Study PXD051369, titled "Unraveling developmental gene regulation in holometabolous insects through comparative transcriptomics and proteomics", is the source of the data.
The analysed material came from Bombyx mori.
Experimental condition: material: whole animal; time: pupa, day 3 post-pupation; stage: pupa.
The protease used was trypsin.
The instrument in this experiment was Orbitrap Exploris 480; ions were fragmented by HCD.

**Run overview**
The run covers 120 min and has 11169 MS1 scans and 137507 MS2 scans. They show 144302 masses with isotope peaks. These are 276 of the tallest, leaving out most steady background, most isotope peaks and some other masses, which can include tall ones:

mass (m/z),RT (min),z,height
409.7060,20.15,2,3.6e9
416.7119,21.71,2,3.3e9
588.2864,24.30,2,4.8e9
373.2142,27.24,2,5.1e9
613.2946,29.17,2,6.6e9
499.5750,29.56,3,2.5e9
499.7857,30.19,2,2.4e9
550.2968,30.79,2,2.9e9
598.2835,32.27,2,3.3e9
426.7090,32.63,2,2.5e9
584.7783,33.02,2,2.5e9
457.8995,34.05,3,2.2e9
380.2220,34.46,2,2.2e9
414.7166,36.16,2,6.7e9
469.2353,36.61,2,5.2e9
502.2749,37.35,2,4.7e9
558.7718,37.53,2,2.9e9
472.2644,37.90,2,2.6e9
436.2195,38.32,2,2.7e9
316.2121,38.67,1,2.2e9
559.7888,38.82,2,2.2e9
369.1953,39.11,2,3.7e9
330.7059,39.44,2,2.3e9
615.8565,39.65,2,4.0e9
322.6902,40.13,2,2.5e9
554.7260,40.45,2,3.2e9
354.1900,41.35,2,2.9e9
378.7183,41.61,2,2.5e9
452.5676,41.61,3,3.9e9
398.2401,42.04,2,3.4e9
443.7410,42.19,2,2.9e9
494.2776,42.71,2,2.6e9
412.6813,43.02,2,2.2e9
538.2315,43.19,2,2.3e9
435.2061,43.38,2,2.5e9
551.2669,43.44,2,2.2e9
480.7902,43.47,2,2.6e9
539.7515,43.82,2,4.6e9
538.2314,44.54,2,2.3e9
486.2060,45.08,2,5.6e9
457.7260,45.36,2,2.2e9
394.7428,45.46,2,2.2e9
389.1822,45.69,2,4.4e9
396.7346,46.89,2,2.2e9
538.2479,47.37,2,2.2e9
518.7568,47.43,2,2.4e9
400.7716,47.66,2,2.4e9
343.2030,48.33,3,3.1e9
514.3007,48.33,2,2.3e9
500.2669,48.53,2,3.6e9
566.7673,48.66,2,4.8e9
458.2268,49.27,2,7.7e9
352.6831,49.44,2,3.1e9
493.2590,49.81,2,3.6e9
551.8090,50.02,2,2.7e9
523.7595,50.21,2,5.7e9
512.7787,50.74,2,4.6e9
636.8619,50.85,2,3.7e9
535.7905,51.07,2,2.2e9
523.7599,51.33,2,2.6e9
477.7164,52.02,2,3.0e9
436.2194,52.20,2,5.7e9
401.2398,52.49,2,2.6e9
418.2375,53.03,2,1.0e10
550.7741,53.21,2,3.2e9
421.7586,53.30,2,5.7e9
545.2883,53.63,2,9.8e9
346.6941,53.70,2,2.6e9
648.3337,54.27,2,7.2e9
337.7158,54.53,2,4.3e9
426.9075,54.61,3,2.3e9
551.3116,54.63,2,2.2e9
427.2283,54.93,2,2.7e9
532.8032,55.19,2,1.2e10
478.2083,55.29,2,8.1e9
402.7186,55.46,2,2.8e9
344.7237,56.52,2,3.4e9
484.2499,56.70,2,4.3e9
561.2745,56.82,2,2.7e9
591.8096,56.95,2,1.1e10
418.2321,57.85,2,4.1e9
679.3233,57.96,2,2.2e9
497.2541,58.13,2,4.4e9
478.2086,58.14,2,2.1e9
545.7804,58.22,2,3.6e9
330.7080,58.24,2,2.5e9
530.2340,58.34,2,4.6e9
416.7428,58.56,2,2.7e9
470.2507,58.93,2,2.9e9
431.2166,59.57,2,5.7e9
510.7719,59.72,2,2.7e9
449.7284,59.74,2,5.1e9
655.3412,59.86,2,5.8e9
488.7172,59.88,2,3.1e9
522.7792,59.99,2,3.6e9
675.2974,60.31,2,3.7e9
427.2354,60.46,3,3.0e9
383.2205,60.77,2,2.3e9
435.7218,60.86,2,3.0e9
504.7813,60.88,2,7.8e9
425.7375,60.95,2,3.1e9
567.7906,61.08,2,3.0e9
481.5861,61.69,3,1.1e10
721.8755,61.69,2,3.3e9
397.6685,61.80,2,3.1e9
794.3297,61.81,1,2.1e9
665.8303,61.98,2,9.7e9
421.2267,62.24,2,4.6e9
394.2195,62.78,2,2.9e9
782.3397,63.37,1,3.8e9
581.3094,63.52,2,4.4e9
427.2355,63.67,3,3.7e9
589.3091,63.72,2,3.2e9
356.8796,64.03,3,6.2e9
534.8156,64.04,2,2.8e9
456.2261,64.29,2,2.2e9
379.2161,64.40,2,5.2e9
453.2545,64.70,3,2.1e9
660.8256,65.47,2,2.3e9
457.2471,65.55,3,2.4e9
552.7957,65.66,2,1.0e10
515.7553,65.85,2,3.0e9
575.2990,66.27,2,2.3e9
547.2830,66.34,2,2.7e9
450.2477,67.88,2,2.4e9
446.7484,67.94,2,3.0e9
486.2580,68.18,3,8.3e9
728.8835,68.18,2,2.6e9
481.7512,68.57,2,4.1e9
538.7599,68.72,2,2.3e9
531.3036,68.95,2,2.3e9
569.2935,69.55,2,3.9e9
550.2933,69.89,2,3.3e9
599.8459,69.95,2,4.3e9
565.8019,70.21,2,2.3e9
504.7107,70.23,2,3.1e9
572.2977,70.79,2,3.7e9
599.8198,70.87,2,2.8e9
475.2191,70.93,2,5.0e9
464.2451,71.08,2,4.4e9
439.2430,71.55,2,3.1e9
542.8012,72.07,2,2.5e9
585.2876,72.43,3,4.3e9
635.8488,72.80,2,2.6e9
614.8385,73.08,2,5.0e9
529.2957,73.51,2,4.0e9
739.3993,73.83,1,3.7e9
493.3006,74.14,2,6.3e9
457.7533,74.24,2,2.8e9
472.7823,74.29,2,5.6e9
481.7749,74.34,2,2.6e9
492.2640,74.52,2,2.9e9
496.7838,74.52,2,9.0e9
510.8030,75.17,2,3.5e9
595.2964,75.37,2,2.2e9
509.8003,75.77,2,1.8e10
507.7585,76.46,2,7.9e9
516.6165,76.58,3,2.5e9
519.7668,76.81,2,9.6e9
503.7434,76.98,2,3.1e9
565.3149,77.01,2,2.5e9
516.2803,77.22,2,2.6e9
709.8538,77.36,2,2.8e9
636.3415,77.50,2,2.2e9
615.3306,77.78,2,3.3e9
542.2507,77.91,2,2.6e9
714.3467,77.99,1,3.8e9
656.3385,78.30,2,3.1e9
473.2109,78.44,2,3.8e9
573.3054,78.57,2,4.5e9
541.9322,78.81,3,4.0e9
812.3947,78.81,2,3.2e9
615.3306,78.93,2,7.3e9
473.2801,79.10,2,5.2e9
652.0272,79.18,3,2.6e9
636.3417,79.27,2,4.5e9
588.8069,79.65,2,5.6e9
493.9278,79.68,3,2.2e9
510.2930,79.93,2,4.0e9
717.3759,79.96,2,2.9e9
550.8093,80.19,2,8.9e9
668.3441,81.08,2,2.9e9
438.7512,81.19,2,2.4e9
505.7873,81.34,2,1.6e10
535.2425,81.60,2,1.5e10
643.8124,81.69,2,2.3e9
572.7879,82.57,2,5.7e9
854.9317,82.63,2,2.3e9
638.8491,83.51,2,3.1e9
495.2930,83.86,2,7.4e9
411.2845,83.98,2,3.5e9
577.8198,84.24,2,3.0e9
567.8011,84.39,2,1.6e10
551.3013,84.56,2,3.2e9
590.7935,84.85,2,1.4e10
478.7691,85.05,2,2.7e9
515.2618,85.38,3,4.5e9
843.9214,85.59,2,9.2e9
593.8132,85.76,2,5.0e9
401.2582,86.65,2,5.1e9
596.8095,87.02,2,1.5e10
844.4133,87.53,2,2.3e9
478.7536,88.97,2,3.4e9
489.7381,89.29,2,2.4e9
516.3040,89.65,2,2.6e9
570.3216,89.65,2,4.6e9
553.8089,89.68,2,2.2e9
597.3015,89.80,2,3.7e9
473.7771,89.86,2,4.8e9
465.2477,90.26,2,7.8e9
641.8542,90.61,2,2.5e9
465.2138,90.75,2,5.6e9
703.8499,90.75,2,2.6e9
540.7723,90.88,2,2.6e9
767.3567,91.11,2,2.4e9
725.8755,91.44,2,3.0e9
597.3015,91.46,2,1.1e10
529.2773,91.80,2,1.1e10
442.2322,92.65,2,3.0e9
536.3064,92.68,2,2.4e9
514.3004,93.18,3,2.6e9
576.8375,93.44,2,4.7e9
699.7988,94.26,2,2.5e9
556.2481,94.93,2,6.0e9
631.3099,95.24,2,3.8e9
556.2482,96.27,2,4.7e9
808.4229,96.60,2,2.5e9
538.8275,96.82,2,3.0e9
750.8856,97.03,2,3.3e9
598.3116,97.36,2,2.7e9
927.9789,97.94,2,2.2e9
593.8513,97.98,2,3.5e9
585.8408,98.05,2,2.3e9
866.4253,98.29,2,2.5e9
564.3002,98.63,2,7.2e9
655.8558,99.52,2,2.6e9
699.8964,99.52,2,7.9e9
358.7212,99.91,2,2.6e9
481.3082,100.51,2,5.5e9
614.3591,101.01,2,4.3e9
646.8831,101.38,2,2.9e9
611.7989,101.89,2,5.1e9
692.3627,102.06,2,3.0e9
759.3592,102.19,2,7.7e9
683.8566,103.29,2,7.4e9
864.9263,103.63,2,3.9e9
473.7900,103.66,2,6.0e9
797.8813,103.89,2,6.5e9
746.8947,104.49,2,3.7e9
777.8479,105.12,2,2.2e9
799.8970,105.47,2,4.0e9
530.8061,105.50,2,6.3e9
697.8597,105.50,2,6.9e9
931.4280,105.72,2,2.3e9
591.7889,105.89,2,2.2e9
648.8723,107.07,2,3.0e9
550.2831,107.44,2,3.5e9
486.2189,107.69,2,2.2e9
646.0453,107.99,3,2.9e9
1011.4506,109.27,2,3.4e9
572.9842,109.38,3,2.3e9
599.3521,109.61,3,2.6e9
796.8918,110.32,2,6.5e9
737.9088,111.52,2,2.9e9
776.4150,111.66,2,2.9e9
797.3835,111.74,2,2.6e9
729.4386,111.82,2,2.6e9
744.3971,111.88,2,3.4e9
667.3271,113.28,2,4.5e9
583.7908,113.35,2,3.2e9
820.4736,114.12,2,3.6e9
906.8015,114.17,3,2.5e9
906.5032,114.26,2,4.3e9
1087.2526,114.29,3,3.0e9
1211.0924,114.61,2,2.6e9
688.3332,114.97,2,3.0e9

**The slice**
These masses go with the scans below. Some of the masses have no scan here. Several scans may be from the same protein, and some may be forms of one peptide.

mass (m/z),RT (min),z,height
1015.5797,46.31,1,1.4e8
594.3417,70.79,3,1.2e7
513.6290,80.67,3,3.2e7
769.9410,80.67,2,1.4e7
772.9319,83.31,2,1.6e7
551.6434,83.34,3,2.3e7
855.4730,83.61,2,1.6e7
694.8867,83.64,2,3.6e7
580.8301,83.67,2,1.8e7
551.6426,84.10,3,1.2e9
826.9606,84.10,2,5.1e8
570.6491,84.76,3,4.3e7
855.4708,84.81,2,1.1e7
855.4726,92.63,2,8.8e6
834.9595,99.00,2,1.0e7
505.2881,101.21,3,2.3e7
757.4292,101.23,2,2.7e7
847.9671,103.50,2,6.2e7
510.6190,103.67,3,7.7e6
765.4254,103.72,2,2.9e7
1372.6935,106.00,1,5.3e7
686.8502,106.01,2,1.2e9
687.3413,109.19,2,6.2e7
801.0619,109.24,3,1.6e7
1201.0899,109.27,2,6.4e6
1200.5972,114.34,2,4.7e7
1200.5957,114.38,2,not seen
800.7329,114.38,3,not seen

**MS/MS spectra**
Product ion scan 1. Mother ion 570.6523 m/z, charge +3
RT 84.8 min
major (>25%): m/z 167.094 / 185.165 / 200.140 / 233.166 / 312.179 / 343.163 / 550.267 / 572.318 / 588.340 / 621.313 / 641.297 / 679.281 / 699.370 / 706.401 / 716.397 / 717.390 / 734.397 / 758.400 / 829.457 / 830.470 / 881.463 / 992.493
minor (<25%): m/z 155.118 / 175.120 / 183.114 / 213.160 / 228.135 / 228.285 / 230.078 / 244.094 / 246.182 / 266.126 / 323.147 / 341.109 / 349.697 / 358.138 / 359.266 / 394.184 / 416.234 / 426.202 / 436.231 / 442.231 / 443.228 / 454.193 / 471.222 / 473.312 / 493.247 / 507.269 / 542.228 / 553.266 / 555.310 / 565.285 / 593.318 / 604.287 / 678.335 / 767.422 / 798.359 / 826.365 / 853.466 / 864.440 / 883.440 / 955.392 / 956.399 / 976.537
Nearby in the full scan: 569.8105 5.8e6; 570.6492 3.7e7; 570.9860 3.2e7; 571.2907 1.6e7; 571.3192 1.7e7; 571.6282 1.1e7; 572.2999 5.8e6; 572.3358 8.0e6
Assignment: NIAH[+57.0215]GALFLQDNLVK (tentative, 60%); or anything else (tentative, 40%)
Peak annotations:
ion	m/z
LV-CO internal	185.165
a2	200.140
LV internal	213.160
b2	228.135
DN internal	230.078
QD internal	244.094
y2	246.182
AH[+57.0215] internal	266.126
AH[+57.0215]G internal	323.147
DNL internal	343.163
y6-H2O^2+	349.697
QDN internal	358.138
y3	359.266
AH[+57.0215]GA internal	394.184
IAH[+57.0215]G internal	436.231
DNLV internal	442.231
LQDN internal	471.222
y4	473.312
b4	493.247
b5	550.267
y10-NH3^2+	572.318
y5	588.340
a6	593.318
b6-NH3	604.287
b6	621.313
y6-NH3	699.370
y12^2+	706.401
y6	716.397
b7	734.397
a8	853.466
b8-NH3	864.440
b8	881.463
y8	976.537

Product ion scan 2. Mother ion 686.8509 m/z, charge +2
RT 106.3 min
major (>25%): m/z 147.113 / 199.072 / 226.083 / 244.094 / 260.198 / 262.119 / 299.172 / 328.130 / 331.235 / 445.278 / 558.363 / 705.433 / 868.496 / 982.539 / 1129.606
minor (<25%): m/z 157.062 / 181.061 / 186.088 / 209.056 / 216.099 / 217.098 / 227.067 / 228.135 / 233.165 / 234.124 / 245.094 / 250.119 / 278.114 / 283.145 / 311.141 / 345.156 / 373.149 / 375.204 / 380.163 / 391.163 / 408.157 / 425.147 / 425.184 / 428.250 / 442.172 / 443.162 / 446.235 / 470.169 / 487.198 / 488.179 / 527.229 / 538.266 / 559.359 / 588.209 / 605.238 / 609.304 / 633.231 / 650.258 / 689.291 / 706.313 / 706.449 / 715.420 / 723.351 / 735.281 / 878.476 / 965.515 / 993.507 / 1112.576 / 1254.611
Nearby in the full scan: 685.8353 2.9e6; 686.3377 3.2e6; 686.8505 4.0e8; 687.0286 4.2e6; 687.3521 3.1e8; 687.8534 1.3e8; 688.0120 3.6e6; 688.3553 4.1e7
Assignment: ENFNYFLNALK (confident, 99%)
Peak annotations:
ion	m/z
y1	147.113
NA internal	186.088
a2	216.099
b2-H2O	226.083
b2-NH3	227.067
LN internal	228.135
NF-CO internal	234.124
b2	244.094
NY-CO internal	250.119
y2	260.198
NF internal	262.119
NY internal	278.114
YF-CO internal	283.145
LNA internal	299.172
YF internal	311.141
y3	331.235
b3-H2O	373.149
FLN internal	375.204
b3	391.163
FNY internal	425.184
y4-NH3	428.250
y4	445.278
b4-H2O	487.198
b4-NH3	488.179
NYFL internal	538.266
y5	558.363
b5-H2O	650.258
y6	705.433
y7	868.496
y8-NH3	965.515
y8	982.539
y9-NH3	1112.576
y9	1129.606

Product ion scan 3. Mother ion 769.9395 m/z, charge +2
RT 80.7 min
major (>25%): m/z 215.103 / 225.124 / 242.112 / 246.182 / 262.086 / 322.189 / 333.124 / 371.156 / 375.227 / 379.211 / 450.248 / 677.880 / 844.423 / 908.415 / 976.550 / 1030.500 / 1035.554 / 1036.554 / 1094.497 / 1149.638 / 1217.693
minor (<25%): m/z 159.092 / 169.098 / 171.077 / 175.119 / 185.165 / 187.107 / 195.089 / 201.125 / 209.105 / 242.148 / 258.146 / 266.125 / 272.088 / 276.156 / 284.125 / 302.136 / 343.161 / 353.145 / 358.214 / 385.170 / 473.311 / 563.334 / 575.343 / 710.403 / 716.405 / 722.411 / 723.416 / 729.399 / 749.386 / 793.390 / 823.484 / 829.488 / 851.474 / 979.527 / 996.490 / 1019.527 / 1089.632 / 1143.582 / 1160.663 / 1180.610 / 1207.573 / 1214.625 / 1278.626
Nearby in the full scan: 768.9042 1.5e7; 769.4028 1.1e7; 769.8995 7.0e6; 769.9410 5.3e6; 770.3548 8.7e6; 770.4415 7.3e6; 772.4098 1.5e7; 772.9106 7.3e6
Assignment: IAHGALFLQDNLVK (confident, 99%)
Peak annotations:
ion	m/z
y2	246.182
AHG internal	266.125
b3	322.189
DNL internal	343.161
b4	379.211
b5	450.248
y4	473.311
b6	563.334
y12^2+	677.880
b7	710.403
y6	716.405
b8	823.484
y7	829.488
y8	976.550
y9	1089.632
y10	1160.663
b11	1180.610
y11	1217.693

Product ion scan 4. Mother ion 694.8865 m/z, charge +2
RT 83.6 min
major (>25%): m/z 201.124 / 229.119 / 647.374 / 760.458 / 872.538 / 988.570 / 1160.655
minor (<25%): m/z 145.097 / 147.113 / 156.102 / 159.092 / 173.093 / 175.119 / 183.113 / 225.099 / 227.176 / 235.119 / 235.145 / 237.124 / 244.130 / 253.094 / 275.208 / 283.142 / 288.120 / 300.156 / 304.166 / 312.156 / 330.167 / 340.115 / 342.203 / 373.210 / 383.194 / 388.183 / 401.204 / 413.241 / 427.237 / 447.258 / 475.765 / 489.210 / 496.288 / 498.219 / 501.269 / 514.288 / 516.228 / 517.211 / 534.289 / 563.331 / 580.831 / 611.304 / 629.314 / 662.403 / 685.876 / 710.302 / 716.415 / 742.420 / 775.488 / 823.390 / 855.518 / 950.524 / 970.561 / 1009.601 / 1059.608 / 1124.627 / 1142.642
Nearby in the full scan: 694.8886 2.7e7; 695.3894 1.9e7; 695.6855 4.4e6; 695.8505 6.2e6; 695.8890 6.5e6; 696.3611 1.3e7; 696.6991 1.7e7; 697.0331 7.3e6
Assignment: DITADIILSGDKK (confident, 99%)
Peak annotations:
ion	m/z
TA-CO internal	145.097
y1	147.113
TA internal	173.093
a2	201.124
II internal	227.176
b2	229.119
DK internal	244.130
y2	275.208
TAD internal	288.120
ADI internal	300.156
b3-H2O	312.156
b3	330.167
DII internal	342.203
y3-NH3	373.210
b4-H2O	383.194
SGDK internal	388.183
b4	401.204
ADII internal	413.241
y4	447.258
b5-H2O	498.219
b5	516.228
y5	534.289
y11^2+	580.831
b6-H2O	611.304
b6	629.314
y6	647.374
precursor-H2O^2+	685.876
y7	760.458
y9-H2O	970.561
y9	988.570
y10	1059.608
y11-H2O	1142.642
y11	1160.655

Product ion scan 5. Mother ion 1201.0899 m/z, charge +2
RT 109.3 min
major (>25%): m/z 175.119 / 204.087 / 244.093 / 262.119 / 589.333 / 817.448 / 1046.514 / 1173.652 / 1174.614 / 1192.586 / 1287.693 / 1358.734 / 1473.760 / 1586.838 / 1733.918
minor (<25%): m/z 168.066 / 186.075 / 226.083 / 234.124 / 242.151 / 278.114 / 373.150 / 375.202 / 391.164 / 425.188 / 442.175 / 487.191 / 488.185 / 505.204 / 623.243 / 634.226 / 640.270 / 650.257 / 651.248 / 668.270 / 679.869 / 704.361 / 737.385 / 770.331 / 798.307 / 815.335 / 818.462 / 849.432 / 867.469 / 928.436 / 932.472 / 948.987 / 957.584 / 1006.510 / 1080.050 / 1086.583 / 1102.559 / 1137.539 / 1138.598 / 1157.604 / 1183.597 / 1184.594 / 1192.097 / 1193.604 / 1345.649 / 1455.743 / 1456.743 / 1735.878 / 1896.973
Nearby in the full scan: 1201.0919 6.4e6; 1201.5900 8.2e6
Compared with scan 2, the neutral mass is about 1028.48 Da heavier. Shared peaks include that scan's b2 and b3. Shifted by that mass: scan 2's y4 to 1473.760 (y13 here), y5 to 1586.838 (y14 here), y6 to 1733.918 (y15 here), y7 to 1896.973 (y16 here).
Assignment: ENFNYFLN[+0.9840]ALKNDLDTLAER (confident, 99%)
Peak annotations:
ion	m/z
y1	175.119
b2-H2O	226.083
NF-CO internal	234.124
b2	244.093
NF internal	262.119
NY internal	278.114
b3-H2O	373.150
y3	375.202
b3	391.164
b4-H2O	487.191
b4-NH3	488.185
b4	505.204
y5	589.333
a5	640.270
b5-H2O	650.257
b5-NH3	651.248
b5	668.270
y12^2+	679.869
y6	704.361
y13^2+	737.385
b6-NH3	798.307
b6	815.335
y7	817.448
y15^2+	867.469
y8	932.472
y16^2+	948.987
y9	1046.514
y10	1174.614
precursor-H2O^2+	1192.097
precursor-NH3^2+	1192.586
y11	1287.693
y12	1358.734
y13-H2O	1455.743
y13-NH3	1456.743
y13	1473.760
y14	1586.838
y15	1733.918
y16	1896.973

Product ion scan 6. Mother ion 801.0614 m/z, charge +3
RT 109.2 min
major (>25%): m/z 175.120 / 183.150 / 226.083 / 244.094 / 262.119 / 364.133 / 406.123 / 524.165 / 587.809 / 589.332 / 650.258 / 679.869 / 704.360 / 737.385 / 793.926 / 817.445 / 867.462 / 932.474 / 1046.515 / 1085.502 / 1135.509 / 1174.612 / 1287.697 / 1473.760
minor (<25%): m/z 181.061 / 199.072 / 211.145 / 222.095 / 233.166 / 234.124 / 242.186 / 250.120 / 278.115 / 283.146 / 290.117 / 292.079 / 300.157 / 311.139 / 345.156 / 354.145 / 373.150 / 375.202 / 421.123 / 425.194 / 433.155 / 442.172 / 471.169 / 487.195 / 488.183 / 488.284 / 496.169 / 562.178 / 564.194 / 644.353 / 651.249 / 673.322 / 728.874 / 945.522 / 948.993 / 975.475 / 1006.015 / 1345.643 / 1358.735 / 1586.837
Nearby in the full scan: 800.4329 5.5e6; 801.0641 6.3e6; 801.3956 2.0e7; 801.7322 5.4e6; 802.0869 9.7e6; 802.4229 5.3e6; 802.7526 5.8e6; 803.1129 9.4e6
The same neutral mass as scan 5, at another charge and at about the same time. Shared peaks include scan 5's y11, y12, y12^2+, y13, y13^2+, y14, y15^2+ and y16^2+.
Assignment: ENFNYFLN[+0.9840]ALKNDLDTLAER (confident, 99%)
Peak annotations:
ion	m/z
y1	175.120
b2-H2O	226.083
NF-CO internal	234.124
LK internal	242.186
b2	244.094
NY-CO internal	250.120
NF internal	262.119
NY internal	278.115
YF-CO internal	283.146
LN[+0.9840]A internal	300.157
YF internal	311.139
b3-H2O	373.150
y3	375.202
b4-H2O	487.195
b4-NH3	488.183
y4	488.284
y10^2+	587.809
y5	589.332
y11^2+	644.353
b5-H2O	650.258
b5-NH3	651.249
y12^2+	679.869
y6	704.360
y13-NH3^2+	728.874
y13^2+	737.385
y14^2+	793.926
y7	817.445
y15^2+	867.462
y8	932.474
y16^2+	948.993
y17^2+	1006.015
y9	1046.515
y10	1174.612
y11	1287.697
y12	1358.735
y13	1473.760
y14	1586.837

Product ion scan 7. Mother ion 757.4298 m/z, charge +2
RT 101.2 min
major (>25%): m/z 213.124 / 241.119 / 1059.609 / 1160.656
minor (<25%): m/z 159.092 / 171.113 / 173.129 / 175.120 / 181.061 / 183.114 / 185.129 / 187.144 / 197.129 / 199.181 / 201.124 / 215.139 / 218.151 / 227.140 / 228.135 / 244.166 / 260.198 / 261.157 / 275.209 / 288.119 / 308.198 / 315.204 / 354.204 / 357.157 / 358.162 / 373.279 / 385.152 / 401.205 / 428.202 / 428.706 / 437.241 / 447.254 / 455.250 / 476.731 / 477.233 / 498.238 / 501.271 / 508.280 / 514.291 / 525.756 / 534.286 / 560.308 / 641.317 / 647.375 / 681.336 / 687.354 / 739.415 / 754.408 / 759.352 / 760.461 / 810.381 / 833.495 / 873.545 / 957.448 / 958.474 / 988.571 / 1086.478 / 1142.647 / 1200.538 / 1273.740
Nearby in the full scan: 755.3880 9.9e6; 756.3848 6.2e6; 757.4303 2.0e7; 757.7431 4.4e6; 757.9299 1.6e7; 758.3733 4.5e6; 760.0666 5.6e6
Against scan 4, the neutral mass is about 125.09 Da heavier. Shared peaks include that scan's y2, y4, y5, y6, y7, y9, y10 and y11. Moved by the same mass: that scan's b2 to 354.204 (b3 here), b3 to 455.250 (b4 here), b5 to 641.317 (b6 here), b6 to 754.408 (b7 here).
Assignment: [+26.0157]-VDITADIILSGDKK (fairly confident, 90%)
Peak annotations:
ion	m/z
LS-CO internal	173.129
LS-H2O internal	183.114
IT-CO internal	187.144
IT-H2O internal	197.129
LS internal	201.124
a2	213.124
IT internal	215.139
b2	241.119
y2	275.209
TAD internal	288.119
b3	354.204
DITA internal	401.205
b4-H2O	437.241
y4	447.254
b4	455.250
b5-H2O	508.280
y5	534.286
b6	641.317
y6	647.375
b7	754.408
y7	760.461
y8	873.545
y9	988.571
y10	1059.609
y11-H2O	1142.647
y11	1160.656
y12	1273.740

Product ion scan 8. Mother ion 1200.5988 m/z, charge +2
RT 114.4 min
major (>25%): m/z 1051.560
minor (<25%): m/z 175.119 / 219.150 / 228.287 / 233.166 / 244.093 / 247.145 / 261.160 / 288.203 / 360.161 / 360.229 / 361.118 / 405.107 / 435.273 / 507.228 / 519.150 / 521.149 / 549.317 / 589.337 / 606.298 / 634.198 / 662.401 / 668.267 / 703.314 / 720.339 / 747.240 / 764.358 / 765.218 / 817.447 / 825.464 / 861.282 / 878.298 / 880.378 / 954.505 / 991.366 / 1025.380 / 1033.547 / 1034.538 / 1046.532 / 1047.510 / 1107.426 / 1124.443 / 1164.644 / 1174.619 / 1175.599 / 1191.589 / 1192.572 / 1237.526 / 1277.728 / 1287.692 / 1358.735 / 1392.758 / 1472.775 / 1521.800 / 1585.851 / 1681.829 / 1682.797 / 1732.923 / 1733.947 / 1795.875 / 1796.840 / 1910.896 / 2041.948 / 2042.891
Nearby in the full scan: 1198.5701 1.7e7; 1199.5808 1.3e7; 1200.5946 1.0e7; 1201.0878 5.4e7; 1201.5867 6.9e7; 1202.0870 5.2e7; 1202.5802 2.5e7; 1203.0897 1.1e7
Against scan 6, this peptide measures about 0.98 Da lighter. Recurring here: scan 6's b2, y1, y5, y7, y9, y10, y11 and y12. Moved by the same mass: scan 6's y13 to 1472.775, y14 to 1585.851.
Assignment: ENFNYFLNALKNDLDTLAER (fairly confident, 90%)
Peak annotations:
ion	m/z
y1	175.119
b2	244.093
y5	589.337
b5	668.267
y7	817.447
y9	1046.532
y10	1174.619
precursor-H2O^2+	1191.589
y11	1287.692
y12	1358.735
y13	1472.775
y14	1585.851
y15	1732.923

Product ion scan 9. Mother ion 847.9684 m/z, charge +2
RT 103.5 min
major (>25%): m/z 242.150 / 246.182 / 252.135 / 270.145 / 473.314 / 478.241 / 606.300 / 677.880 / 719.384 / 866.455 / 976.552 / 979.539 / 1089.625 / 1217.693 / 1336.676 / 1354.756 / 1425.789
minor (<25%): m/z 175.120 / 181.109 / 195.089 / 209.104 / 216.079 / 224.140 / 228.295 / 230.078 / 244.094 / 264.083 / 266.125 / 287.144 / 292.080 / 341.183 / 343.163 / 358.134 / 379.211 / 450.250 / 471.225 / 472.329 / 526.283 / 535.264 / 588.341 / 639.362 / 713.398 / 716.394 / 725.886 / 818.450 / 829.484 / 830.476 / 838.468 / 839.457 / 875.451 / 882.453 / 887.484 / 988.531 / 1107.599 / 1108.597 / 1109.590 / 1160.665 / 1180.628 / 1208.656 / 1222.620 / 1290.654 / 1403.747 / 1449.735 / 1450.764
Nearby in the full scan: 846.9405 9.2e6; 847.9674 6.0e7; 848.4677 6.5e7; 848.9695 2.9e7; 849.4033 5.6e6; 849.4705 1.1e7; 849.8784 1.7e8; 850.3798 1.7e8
Against scan 3, the neutral mass is about 156.06 Da heavier. The peaks in common include scan 3's y4, y6, y7, y8, y9, y10, y11 and y12^2+. Moved by the same mass: scan 3's b3 to 478.241 (b4 here), b4 to 535.264 (b5 here), b5 to 606.300 (b6 here), b6 to 719.384 (b7 here), b7 to 866.455 (b8 here).
Assignment: [+42.0106]-NIAHGALFLQDNLVK (leaning, 75%); or anything else (doubtful, 25%)
Peak annotations:
ion	m/z
AH-CO internal	181.109
HG internal	195.089
AH internal	209.104
DN internal	230.078
a2	242.150
QD internal	244.094
y2	246.182
b2-H2O	252.135
AHG internal	266.125
b2	270.145
b3	341.183
DNL internal	343.163
IAHG internal	379.211
a4	450.250
LQDN internal	471.225
y4	473.314
b4	478.241
b5	535.264
y5	588.341
b6	606.300
y12^2+	677.880
y13^2+	713.398
y6	716.394
b7	719.384
y7	829.484
precursor-NH3^2+	839.457
b8	866.455
y8	976.552
b9	979.539
y9	1089.625
b10	1107.599
b10 isotope	1108.597
y10	1160.665
y11	1217.693
b11	1222.620
b12	1336.676
y12	1354.756
y13	1425.789
b13	1449.735

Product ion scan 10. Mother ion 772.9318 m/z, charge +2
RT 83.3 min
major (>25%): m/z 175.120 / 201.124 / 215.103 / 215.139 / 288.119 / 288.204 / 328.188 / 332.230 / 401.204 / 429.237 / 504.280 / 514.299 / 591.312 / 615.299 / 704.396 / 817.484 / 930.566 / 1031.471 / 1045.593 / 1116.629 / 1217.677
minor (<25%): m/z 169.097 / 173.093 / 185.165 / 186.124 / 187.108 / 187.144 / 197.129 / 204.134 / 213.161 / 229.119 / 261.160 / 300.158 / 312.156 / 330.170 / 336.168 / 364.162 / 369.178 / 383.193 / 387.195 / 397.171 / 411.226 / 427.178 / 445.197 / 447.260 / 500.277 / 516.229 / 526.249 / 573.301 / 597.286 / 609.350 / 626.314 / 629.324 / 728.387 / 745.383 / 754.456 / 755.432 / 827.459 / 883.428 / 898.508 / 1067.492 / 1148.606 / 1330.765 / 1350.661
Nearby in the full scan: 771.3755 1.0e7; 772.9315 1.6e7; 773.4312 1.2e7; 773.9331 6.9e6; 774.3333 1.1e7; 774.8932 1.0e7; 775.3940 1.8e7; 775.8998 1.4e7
Assignment: VDITADIILSGDKK[+57.0215] (leaning, 75%); or anything else (doubtful, 25%)
Peak annotations:
ion	m/z
TA internal	173.093
y1-H2O	186.124
a2	187.108
IT-CO internal	187.144
IT-H2O internal	197.129
LS internal	201.124
y1	204.134
b2	215.103
IT internal	215.139
DI internal	229.119
TAD internal	288.119
ADI internal	300.158
DIT-H2O internal	312.156
b3	328.188
DIT internal	330.170
y2	332.230
DITA internal	401.204
b4-H2O	411.226
b4	429.237
y3	447.260
b5	500.277
y4	504.280
y9-H2O^2+	514.299
y5-H2O	573.301
y5	591.312
b6-H2O	597.286
b6	615.299
y6	704.396
b7	728.387
y7	817.484
y8	930.566
y9	1045.593
y10	1116.629
y11	1217.677
y12	1330.765

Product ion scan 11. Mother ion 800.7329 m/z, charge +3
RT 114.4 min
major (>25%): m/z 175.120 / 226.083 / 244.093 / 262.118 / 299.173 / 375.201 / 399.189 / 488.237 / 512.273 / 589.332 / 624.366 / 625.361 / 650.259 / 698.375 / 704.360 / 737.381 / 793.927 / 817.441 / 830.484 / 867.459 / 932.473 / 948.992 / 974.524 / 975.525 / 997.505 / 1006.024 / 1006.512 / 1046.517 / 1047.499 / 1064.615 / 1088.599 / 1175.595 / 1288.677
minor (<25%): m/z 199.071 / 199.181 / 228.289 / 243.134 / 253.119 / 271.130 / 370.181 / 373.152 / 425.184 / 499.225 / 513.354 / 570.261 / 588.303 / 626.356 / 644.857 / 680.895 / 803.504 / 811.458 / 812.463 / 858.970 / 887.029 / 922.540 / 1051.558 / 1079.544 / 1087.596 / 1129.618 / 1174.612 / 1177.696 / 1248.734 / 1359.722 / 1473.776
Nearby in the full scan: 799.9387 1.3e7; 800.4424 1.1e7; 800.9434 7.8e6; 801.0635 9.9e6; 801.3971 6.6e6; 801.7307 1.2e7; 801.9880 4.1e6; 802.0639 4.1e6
The same neutral mass as scan 8, in a different charge state and at about the same time. The peaks in common include scan 8's b2, y1, y5, y7, y9 and y10.
Assignment: ENFNYFLNALKNDLDTLAER (fairly confident, 90%)
Peak annotations:
ion	m/z
y1	175.120
b2-H2O	226.083
b2	244.093
LNA internal	299.173
b3-H2O	373.152
y3	375.201
FNY internal	425.184
y5	589.332
b5-H2O	650.259
y6	704.360
y7	817.441
y8	932.473
y9	1046.517
y10	1174.612

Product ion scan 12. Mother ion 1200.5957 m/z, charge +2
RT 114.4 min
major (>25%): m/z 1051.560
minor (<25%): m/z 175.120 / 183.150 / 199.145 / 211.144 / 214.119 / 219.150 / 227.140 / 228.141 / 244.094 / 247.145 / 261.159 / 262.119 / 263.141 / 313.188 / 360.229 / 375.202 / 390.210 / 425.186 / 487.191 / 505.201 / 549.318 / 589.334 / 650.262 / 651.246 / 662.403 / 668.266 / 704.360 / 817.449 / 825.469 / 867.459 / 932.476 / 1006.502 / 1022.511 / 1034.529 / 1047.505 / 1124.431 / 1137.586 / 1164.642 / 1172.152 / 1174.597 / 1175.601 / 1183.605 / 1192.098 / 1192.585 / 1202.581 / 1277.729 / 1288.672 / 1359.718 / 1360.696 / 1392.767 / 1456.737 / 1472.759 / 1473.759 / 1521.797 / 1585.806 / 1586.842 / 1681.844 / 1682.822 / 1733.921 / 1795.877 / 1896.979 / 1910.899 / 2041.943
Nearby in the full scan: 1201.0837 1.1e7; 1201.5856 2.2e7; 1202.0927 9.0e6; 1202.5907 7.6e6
The same neutral mass as scan 11, at another charge and at about the same time. The peaks in common include scan 11's b2, y1, y3, y5, y6, y7, y8 and y10.
Assignment: ENFNYFLNALKNDLDTLAER (confident, 99%)
Peak annotations:
ion	m/z
y1	175.120
b2	244.094
y3	375.202
b4-H2O	487.191
b4	505.201
y5	589.334
b5-H2O	650.262
b5-NH3	651.246
b5	668.266
y6	704.360
y7	817.449
y8	932.476
y10	1174.597
precursor-NH3^2+	1192.098
y13	1472.759

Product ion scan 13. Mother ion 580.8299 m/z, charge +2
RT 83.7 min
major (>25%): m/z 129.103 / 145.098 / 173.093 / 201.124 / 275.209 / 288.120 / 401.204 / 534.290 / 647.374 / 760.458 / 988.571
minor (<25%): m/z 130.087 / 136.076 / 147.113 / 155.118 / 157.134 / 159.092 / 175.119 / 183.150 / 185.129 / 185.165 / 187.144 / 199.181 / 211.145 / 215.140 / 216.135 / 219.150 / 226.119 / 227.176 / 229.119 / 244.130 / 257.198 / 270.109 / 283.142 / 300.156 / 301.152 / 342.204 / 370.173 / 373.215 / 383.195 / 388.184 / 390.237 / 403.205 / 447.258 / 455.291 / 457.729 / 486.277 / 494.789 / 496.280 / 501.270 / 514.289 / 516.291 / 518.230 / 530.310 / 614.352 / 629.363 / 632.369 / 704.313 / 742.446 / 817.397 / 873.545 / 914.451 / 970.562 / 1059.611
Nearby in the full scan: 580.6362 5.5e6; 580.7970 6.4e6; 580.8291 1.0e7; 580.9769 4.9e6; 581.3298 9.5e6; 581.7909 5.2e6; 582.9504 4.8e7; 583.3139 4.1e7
Against scan 4, this peptide measures about 228.11 Da lighter. The two peak together, so the shorter may have broken off the longer in the ion source. Shared peaks include that scan's y1, y2, y4, y5, y6, y7, y9 and y10. Shifted by that mass: that scan's b4 to 173.093 (b2 here), b5 to 288.120 (b3 here), b6 to 401.204 (b4 here).
Assignment: TADIILSGDKK (confident, 99%)
Peak annotations:
ion	m/z
y1-H2O	129.103
y1-NH3	130.087
a2	145.098
y1	147.113
b2	173.093
II-CO internal	199.181
LS internal	201.124
DK-CO internal	216.135
II internal	227.176
DI internal	229.119
DK internal	244.130
y2-H2O	257.198
b3-H2O	270.109
y2	275.209
b3	288.120
ADI internal	300.156
GDK internal	301.152
DII internal	342.204
b4-H2O	383.195
SGDK internal	388.184
y3	390.237
b4	401.204
y4	447.258
DIIL internal	455.291
y9-NH3^2+	486.277
y9^2+	494.789
b5-H2O	496.280
b5	514.289
y10^2+	530.310
y5	534.290
y6-H2O	629.363
y6	647.374
y7-H2O	742.446
y7	760.458
y8	873.545
y9-H2O	970.562
y9	988.571
y10	1059.611

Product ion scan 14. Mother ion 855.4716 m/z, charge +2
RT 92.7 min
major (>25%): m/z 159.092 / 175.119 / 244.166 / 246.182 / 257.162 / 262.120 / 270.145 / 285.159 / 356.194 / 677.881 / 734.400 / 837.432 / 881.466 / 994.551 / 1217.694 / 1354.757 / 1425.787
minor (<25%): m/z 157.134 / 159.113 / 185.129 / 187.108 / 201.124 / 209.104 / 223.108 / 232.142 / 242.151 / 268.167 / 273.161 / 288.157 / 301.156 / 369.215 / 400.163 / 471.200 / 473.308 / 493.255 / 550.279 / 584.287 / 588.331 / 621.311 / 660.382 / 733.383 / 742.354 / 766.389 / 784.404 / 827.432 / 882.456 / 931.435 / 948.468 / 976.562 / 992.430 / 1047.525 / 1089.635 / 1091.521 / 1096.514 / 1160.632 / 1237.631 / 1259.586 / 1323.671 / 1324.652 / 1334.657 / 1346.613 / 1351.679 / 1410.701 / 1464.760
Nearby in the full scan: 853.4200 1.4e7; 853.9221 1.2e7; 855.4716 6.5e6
Against scan 3, this peptide measures about 171.06 Da heavier. The peaks in common include scan 3's y2, y4, y8, y9, y11 and y12^2+. Moved by the same mass: that scan's b3 to 493.255 (b4 here), b4 to 550.279 (b5 here), b5 to 621.311 (b6 here), b6 to 734.400 (b7 here), b7 to 881.466 (b8 here).
Assignment: [+57.0215]-NIAHGALFLQDNLVK (leaning, 65%); or anything else (doubtful, 35%)
Peak annotations:
ion	m/z
IA-CO internal	157.134
IA internal	185.129
AH internal	209.104
LQ internal	242.151
y2	246.182
a2	257.162
b2	285.159
b3	356.194
y4	473.308
b4	493.255
b5	550.279
y5	588.331
b6	621.311
y12^2+	677.881
b7	734.400
b8	881.466
y8	976.562
b9	994.551
y9	1089.635
y11	1217.694
b11	1237.631
b12-NH3	1334.657
b12	1351.679
y12	1354.757
y13	1425.787
b13	1464.760

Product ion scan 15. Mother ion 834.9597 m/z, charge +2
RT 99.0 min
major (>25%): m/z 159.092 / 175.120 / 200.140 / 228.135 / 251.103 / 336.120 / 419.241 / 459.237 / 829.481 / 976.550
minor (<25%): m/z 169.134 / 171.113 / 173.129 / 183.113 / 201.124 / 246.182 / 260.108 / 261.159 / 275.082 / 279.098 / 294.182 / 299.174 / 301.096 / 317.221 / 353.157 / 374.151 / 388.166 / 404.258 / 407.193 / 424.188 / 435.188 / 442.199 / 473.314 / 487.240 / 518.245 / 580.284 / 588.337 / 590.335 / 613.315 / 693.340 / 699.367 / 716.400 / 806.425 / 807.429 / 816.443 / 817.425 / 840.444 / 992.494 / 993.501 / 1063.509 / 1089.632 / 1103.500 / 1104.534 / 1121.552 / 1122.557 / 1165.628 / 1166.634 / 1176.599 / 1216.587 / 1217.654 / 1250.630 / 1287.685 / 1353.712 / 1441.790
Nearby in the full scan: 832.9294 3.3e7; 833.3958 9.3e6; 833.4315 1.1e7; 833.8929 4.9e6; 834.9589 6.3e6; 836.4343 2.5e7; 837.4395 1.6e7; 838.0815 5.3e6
Compared with scan 3, this peptide measures about 130.04 Da heavier. Recurring here: scan 3's y2, y4, y6, y7, y8 and y9. Moved by the same mass: scan 3's b5 to 580.284 (b6 here), b7 to 840.444 (b8 here).
Assignment: NIAH[+15.9949]GALFLQDNLVK (leaning, 70%); or anything else (doubtful, 30%)
Peak annotations:
ion	m/z
a2	200.140
b2	228.135
y2	246.182
b3	299.174
AH[+15.9949]GA internal	353.157
y4	473.314
b6	580.284
y5	588.337
y6-NH3	699.367
y6	716.400
y7	829.481
b8	840.444
y8	976.550
y9	1089.632
y12-NH3	1353.712
y13	1441.790

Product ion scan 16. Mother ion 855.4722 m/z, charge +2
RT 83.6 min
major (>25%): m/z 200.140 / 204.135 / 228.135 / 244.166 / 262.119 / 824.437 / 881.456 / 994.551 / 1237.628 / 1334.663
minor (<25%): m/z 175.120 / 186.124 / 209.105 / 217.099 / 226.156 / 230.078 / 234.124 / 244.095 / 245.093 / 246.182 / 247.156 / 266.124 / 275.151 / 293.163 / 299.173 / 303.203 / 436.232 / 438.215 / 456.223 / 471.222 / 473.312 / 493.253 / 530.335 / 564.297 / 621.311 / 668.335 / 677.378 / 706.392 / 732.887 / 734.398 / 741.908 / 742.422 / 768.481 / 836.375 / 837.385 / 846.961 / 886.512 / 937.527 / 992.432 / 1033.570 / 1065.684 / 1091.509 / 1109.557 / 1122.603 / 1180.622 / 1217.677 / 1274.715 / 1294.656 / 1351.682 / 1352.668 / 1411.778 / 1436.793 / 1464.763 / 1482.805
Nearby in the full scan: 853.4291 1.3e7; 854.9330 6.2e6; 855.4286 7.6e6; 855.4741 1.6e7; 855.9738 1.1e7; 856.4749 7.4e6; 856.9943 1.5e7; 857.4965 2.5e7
Assignment: NIAHGALFLQDNLVK[+57.0215] (leaning, 70%); or anything else (doubtful, 30%)
Peak annotations:
ion	m/z
y1-H2O	186.124
a2	200.140
y1	204.135
b2	228.135
AHG internal	266.124
b3	299.173
y2	303.203
b4	436.232
LQDN internal	471.222
b5	493.253
y4	530.335
b6	564.297
b7	677.378
y12^2+	706.392
y13^2+	741.908
b8	824.437
precursor-NH3^2+	846.961
y7	886.512
b9	937.527
y8	1033.570
b11	1180.622
y11	1274.715
b12	1294.656
y12	1411.778
y13	1482.805

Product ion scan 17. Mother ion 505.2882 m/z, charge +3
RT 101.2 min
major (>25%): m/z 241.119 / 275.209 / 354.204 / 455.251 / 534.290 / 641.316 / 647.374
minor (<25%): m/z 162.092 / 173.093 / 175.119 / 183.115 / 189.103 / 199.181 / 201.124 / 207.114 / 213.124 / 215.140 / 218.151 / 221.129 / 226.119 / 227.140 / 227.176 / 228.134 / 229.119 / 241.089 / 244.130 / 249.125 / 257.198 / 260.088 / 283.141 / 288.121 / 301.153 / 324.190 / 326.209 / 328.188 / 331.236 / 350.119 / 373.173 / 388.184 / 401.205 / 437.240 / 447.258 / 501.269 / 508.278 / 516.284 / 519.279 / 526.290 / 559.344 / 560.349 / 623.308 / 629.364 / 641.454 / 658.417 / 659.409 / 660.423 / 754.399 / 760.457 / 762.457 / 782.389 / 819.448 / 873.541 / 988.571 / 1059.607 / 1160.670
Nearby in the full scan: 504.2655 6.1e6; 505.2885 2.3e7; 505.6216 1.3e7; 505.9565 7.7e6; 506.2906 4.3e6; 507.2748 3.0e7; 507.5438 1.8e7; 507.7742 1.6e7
The same neutral mass as scan 7, at another charge and at about the same time. The peaks in common include that scan's y2, y4, y5, y6, y7, y8, y9 and y10.
Assignment: [+26.0157]-VDITADIILSGDKK (fairly confident, 90%)
Peak annotations:
ion	m/z
TA internal	173.093
LS-H2O internal	183.115
II-CO internal	199.181
LS internal	201.124
a2	213.124
IT internal	215.140
II internal	227.176
DI internal	229.119
b2	241.119
DK internal	244.130
y2-H2O	257.198
SGD internal	260.088
y2	275.209
TAD internal	288.121
GDK internal	301.153
y6^2+	324.190
a3	326.209
b3	354.204
LSGD internal	373.173
SGDK internal	388.184
DITA internal	401.205
b4-H2O	437.240
y4	447.258
b4	455.251
b5-H2O	508.278
y5-H2O	516.284
b5	526.290
y5	534.290
b6-H2O	623.308
y6-H2O	629.364
b6	641.316
y6	647.374
b7	754.399
y7	760.457
y8	873.541
y9	988.571
y10	1059.607

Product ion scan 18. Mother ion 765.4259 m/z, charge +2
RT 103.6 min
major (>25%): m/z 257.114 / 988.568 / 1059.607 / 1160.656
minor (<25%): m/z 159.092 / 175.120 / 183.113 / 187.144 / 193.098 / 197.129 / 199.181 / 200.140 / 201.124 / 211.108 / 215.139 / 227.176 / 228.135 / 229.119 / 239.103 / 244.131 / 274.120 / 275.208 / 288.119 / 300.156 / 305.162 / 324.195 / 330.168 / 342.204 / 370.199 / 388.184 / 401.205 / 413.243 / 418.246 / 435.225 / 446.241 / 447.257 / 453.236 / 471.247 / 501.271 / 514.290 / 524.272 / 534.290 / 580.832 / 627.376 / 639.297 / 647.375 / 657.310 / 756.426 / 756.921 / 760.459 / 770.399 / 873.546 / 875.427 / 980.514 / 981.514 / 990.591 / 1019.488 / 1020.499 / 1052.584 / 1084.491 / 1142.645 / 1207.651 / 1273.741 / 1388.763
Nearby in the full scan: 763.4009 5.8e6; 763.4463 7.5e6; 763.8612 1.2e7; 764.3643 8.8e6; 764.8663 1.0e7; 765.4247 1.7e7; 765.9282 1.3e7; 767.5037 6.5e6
Against scan 7, this peptide measures about 15.99 Da heavier. The peaks in common include that scan's y5, y6, y7, y8, y9, y10, y11 and y12. Moved by the same mass: scan 7's b2 to 257.114, b3 to 370.199, b4 to 471.247, b6 to 657.310, b7 to 770.399.
Assignment: [+42.0106]-VDITADIILSGDKK (fairly confident, 90%)
Peak annotations:
ion	m/z
LS-H2O internal	183.113
IT-CO internal	187.144
IT-H2O internal	197.129
II-CO internal	199.181
LS internal	201.124
IT internal	215.139
II internal	227.176
a2	229.119
b2-H2O	239.103
DK internal	244.131
b2	257.114
y2	275.208
TAD internal	288.119
ADI internal	300.156
DIT internal	330.168
a3	342.204
b3	370.199
SGDK internal	388.184
DITA internal	401.205
ADII internal	413.243
y4	447.257
b4-H2O	453.236
b4	471.247
b5-H2O	524.272
y5	534.290
y11^2+	580.832
b6-H2O	639.297
y6	647.375
b6	657.310
precursor-H2O^2+	756.426
precursor-H2O^2+ isotope	756.921
y7	760.459
b7	770.399
y8	873.546
y9	988.568
y10	1059.607
y11-H2O	1142.645
y11	1160.656
y12	1273.741
y13	1388.763

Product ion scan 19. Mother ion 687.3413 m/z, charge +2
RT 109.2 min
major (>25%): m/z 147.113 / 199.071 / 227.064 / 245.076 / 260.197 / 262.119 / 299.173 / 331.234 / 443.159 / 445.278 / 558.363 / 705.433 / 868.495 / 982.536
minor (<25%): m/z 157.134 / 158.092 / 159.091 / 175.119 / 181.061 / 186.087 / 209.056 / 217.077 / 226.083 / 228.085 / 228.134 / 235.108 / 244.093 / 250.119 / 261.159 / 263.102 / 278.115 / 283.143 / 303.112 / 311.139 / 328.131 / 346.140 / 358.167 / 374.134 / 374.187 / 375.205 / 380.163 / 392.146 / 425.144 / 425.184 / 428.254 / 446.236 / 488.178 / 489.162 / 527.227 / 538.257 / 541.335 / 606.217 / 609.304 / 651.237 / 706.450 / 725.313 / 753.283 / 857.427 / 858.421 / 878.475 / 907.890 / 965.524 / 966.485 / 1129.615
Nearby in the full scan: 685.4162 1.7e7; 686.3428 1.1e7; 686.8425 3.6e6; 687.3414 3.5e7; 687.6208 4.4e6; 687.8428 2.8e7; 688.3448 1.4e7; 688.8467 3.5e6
Compared with scan 2, the neutral mass is about 0.98 Da heavier. The peaks in common include scan 2's y2, y3, y4, y5, y6, y7, y8 and y9. Shifted by that mass: scan 2's b2 to 245.076, b3 to 392.146.
Assignment: EN[+0.9840]FNYFLNALK (fairly confident, 95%)
Peak annotations:
ion	m/z
y1	147.113
NA-CO internal	158.092
NA internal	186.087
b2-H2O	227.064
LN internal	228.134
N[+0.9840]F-CO internal	235.108
b2	245.076
NY-CO internal	250.119
y2	260.197
FL internal	261.159
FN internal	262.119
N[+0.9840]F internal	263.102
NY internal	278.115
YF-CO internal	283.143
LNA internal	299.173
YF internal	311.139
y3	331.234
b3-H2O	374.134
FLN internal	375.205
b3	392.146
FNY internal	425.184
y4-NH3	428.254
y4	445.278
b4-H2O	488.178
b4-NH3	489.162
y5-NH3	541.335
y5	558.363
b5-H2O	651.237
y6	705.433
y7	868.495
y8	982.536
y9	1129.615

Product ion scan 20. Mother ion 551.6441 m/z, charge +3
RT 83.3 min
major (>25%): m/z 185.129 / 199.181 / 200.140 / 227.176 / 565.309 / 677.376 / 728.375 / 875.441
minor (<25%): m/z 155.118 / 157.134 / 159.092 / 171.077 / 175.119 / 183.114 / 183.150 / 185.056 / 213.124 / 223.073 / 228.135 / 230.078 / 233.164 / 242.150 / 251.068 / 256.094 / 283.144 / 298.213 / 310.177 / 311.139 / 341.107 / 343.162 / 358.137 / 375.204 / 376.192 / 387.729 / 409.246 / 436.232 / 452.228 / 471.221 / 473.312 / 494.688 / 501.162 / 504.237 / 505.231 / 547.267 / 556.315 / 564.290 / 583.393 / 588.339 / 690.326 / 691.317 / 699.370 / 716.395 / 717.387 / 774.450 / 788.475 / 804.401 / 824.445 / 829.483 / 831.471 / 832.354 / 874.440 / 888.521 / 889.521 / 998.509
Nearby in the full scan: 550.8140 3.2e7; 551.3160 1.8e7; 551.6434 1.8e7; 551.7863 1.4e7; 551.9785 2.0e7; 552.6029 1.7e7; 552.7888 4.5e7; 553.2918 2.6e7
Compared with scan 3, the neutral mass is about 114.05 Da heavier. Recurring here: that scan's y4, y6 and y7. Shifted by that mass: that scan's b3 to 436.232 (b4 here), b5 to 564.290 (b6 here), b6 to 677.376 (b7 here), b7 to 824.445 (b8 here).
Assignment: NIAHGALFLQDNLVK (confident, 99%)
Peak annotations:
ion	m/z
a2	200.140
b2	228.135
GAL internal	242.150
DNL internal	343.162
QDN internal	358.137
b4	436.232
LQDN internal	471.221
y4	473.312
b6-NH3	547.267
b6	564.290
y5	588.339
b7	677.376
y6-NH3	699.370
y6	716.395
b8	824.445
y7	829.483

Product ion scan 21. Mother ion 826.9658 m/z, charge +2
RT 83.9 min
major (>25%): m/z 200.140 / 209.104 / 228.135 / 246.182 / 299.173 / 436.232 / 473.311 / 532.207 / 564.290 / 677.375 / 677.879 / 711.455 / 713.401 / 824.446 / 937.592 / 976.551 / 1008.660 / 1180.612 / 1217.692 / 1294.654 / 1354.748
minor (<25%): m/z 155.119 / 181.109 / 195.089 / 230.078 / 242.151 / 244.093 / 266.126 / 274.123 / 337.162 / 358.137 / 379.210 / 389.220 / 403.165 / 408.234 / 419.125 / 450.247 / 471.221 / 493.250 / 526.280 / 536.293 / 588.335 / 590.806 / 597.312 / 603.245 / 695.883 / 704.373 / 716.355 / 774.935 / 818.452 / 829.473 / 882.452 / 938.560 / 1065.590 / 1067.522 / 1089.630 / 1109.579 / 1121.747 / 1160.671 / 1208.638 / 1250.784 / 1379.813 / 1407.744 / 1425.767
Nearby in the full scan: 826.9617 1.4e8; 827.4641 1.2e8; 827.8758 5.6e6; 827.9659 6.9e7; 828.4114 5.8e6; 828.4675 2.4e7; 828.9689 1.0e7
Same neutral mass as scan 20, at another charge. Recurring here: scan 20's b2, b4, b6, b7, b8, y4, y5 and y7.
Assignment: NIAHGALFLQDNLVK (fairly confident, 90%)
Peak annotations:
ion	m/z
AH-CO internal	181.109
HG internal	195.089
a2	200.140
AH internal	209.104
b2	228.135
DN internal	230.078
LQ internal	242.151
QD internal	244.093
y2	246.182
AHG internal	266.126
b3	299.173
AHGA internal	337.162
QDN internal	358.137
IAHG internal	379.210
FLQ internal	389.220
a4	408.234
b4	436.232
LQDN internal	471.221
y4	473.311
b5	493.250
a6	536.293
b6	564.290
y5	588.335
b11^2+	590.806
b7	677.375
y12^2+	677.879
b13^2+	704.373
y13^2+	713.401
precursor-NH3^2+	818.452
b8	824.446
y7	829.473
y8	976.551
b10	1065.590
y9	1089.630
y10	1160.671
b11	1180.612
y11	1217.692
b12	1294.654
y12	1354.748
b13	1407.744
y13	1425.767
Probably mixed in: IC[+57.0215]EEIAIIPTKPLR, 2+, precursor 826.98. Ions: b2 274.123, b3 403.165, b4 532.207, y6 711.455, y9 1008.660, y10 1121.747, y11 1250.784

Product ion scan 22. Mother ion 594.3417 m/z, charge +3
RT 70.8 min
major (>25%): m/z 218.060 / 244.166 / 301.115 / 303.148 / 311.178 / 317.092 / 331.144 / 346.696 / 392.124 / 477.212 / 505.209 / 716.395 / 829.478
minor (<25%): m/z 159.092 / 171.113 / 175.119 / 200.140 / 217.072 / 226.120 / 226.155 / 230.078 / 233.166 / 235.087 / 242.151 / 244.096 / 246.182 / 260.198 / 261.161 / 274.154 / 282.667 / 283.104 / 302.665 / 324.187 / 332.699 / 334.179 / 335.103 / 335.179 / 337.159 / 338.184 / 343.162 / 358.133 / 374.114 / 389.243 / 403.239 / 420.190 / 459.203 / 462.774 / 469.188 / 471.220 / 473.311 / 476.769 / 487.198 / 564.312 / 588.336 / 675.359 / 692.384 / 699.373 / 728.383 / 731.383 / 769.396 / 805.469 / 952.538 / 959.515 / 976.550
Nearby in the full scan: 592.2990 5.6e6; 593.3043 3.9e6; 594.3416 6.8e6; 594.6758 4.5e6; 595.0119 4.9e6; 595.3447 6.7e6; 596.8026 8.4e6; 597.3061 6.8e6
Relative to scan 21, this peptide measures about 128.09 Da heavier. The peaks in common include scan 21's y2, y4, y5, y7 and y8. Moved by the same mass: scan 21's b6 to 692.384 (b7 here), b7 to 805.469 (b8 here), b8 to 952.538 (b9 here).
Assignment: KNIAHGALFLQDNLVK (confident, 99%)
Peak annotations:
ion	m/z
b2-NH3	226.120
GAL internal	242.151
y2	246.182
b5-NH3^2+	274.154
b5^2+	282.667
b6-NH3^2+	302.665
b6^2+	311.178
b7-NH3^2+	338.184
DNL internal	343.162
b7^2+	346.696
b8^2+	403.239
LQDN internal	471.220
y4	473.311
b9^2+	476.769
y5	588.336
b7-NH3	675.359
b7	692.384
y6-NH3	699.373
y6	716.395
b8	805.469
y7	829.478
b9	952.538
y8-NH3	959.515
y8	976.550

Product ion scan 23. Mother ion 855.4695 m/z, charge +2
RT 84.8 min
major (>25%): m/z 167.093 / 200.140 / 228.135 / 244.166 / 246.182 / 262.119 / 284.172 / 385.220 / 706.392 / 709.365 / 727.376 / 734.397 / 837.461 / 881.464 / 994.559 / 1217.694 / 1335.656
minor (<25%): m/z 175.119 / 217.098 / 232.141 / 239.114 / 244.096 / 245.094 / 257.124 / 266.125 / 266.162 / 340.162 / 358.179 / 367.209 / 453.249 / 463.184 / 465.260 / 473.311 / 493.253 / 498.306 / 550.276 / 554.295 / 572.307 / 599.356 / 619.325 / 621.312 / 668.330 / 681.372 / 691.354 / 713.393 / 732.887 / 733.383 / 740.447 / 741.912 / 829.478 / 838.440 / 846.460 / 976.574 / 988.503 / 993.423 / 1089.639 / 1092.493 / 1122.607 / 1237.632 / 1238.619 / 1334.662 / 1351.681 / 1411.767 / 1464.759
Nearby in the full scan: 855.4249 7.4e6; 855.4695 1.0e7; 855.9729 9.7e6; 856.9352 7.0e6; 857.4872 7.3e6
Against scan 21, this peptide measures about 57.01 Da heavier. Shared peaks include scan 21's b2, y2, y4, y7, y9 and y11. Shifted by that mass: that scan's b6 to 621.312, b7 to 734.397, b8 to 881.464, b10 to 1122.607, b11 to 1237.632.
Assignment: NIAH[+57.0215]GALFLQDNLVK (fairly confident, 90%)
Peak annotations:
ion	m/z
a2	200.140
b2	228.135
y2	246.182
a4	465.260
y4	473.311
b4	493.253
b5	550.276
b11^2+	619.325
b6	621.312
y12^2+	706.392
b13^2+	732.887
b13^2+ isotope	733.383
b7	734.397
y13^2+	741.912
y7	829.478
precursor-H2O^2+	846.460
b8	881.464
b9	994.559
y9	1089.639
b10	1122.607
y11	1217.694
b11	1237.632
b12-NH3	1334.662
b12	1351.681
y12	1411.767
b13	1464.759

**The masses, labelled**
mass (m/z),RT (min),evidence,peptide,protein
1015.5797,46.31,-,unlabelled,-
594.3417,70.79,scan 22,KNIAHGALFLQDNLVK,Apolipophorins (A0A8R2AHC4)
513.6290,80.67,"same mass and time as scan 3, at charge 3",IAHGALFLQDNLVK,Apolipophorins (A0A8R2AHC4)
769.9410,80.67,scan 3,IAHGALFLQDNLVK,Apolipophorins (A0A8R2AHC4)
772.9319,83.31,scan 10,VDITADIILSGDKK[+57.0215] (uncertain),"Apolipophorins (A0A8R2AHC4), if the peptide is right"
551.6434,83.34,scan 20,NIAHGALFLQDNLVK,Apolipophorins (A0A8R2AHC4)
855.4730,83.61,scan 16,NIAHGALFLQDNLVK[+57.0215] (uncertain),"Apolipophorins (A0A8R2AHC4), if the peptide is right"
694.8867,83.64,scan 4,DITADIILSGDKK,Apolipophorins (A0A8R2AHC4)
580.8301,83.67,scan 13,TADIILSGDKK,Apolipophorins (A0A8R2AHC4)
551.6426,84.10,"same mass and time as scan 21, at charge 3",NIAHGALFLQDNLVK,Apolipophorins (A0A8R2AHC4)
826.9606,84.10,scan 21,NIAHGALFLQDNLVK,Apolipophorins (A0A8R2AHC4)
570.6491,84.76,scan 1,NIAH[+57.0215]GALFLQDNLVK (uncertain),"Apolipophorins (A0A8R2AHC4), if the peptide is right"
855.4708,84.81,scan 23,NIAH[+57.0215]GALFLQDNLVK,Apolipophorins (A0A8R2AHC4)
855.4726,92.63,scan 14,[+57.0215]-NIAHGALFLQDNLVK (uncertain),"Apolipophorins (A0A8R2AHC4), if the peptide is right"
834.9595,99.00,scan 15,NIAH[+15.9949]GALFLQDNLVK (uncertain),"Apolipophorins (A0A8R2AHC4), if the peptide is right"
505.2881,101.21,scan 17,[+26.0157]-VDITADIILSGDKK,Apolipophorins (A0A8R2AHC4)
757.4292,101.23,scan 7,[+26.0157]-VDITADIILSGDKK,Apolipophorins (A0A8R2AHC4)
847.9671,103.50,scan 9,[+42.0106]-NIAHGALFLQDNLVK (uncertain),"Apolipophorins (A0A8R2AHC4), if the peptide is right"
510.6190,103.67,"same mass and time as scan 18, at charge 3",[+42.0106]-VDITADIILSGDKK,Apolipophorins (A0A8R2AHC4)
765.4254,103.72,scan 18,[+42.0106]-VDITADIILSGDKK,Apolipophorins (A0A8R2AHC4)
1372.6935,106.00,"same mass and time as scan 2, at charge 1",ENFNYFLNALK,Apolipophorins (A0A8R2AHC4)
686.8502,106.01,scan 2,ENFNYFLNALK,Apolipophorins (A0A8R2AHC4)
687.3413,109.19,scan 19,EN[+0.9840]FNYFLNALK,Apolipophorins (A0A8R2AHC4)
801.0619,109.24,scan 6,ENFNYFLN[+0.9840]ALKNDLDTLAER,Apolipophorins (A0A8R2AHC4)
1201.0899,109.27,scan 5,ENFNYFLN[+0.9840]ALKNDLDTLAER,Apolipophorins (A0A8R2AHC4)
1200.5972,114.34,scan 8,ENFNYFLNALKNDLDTLAER,Apolipophorins (A0A8R2AHC4)
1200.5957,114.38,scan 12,ENFNYFLNALKNDLDTLAER,Apolipophorins (A0A8R2AHC4)
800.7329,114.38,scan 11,ENFNYFLNALKNDLDTLAER,Apolipophorins (A0A8R2AHC4)

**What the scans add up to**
- Scans 2, 3, 4, 5, 6, 7, 8, 11, 12, 13, 17, 18, 19, 20, 21, 22 and 23: 8 peptides of Apolipophorins (A0A8R2AHC4). These scans cover residues 2347-2375 and 2383-2402 of its 3317 residues. Scans 1, 9, 10, 14, 15 and 16 may belong here too.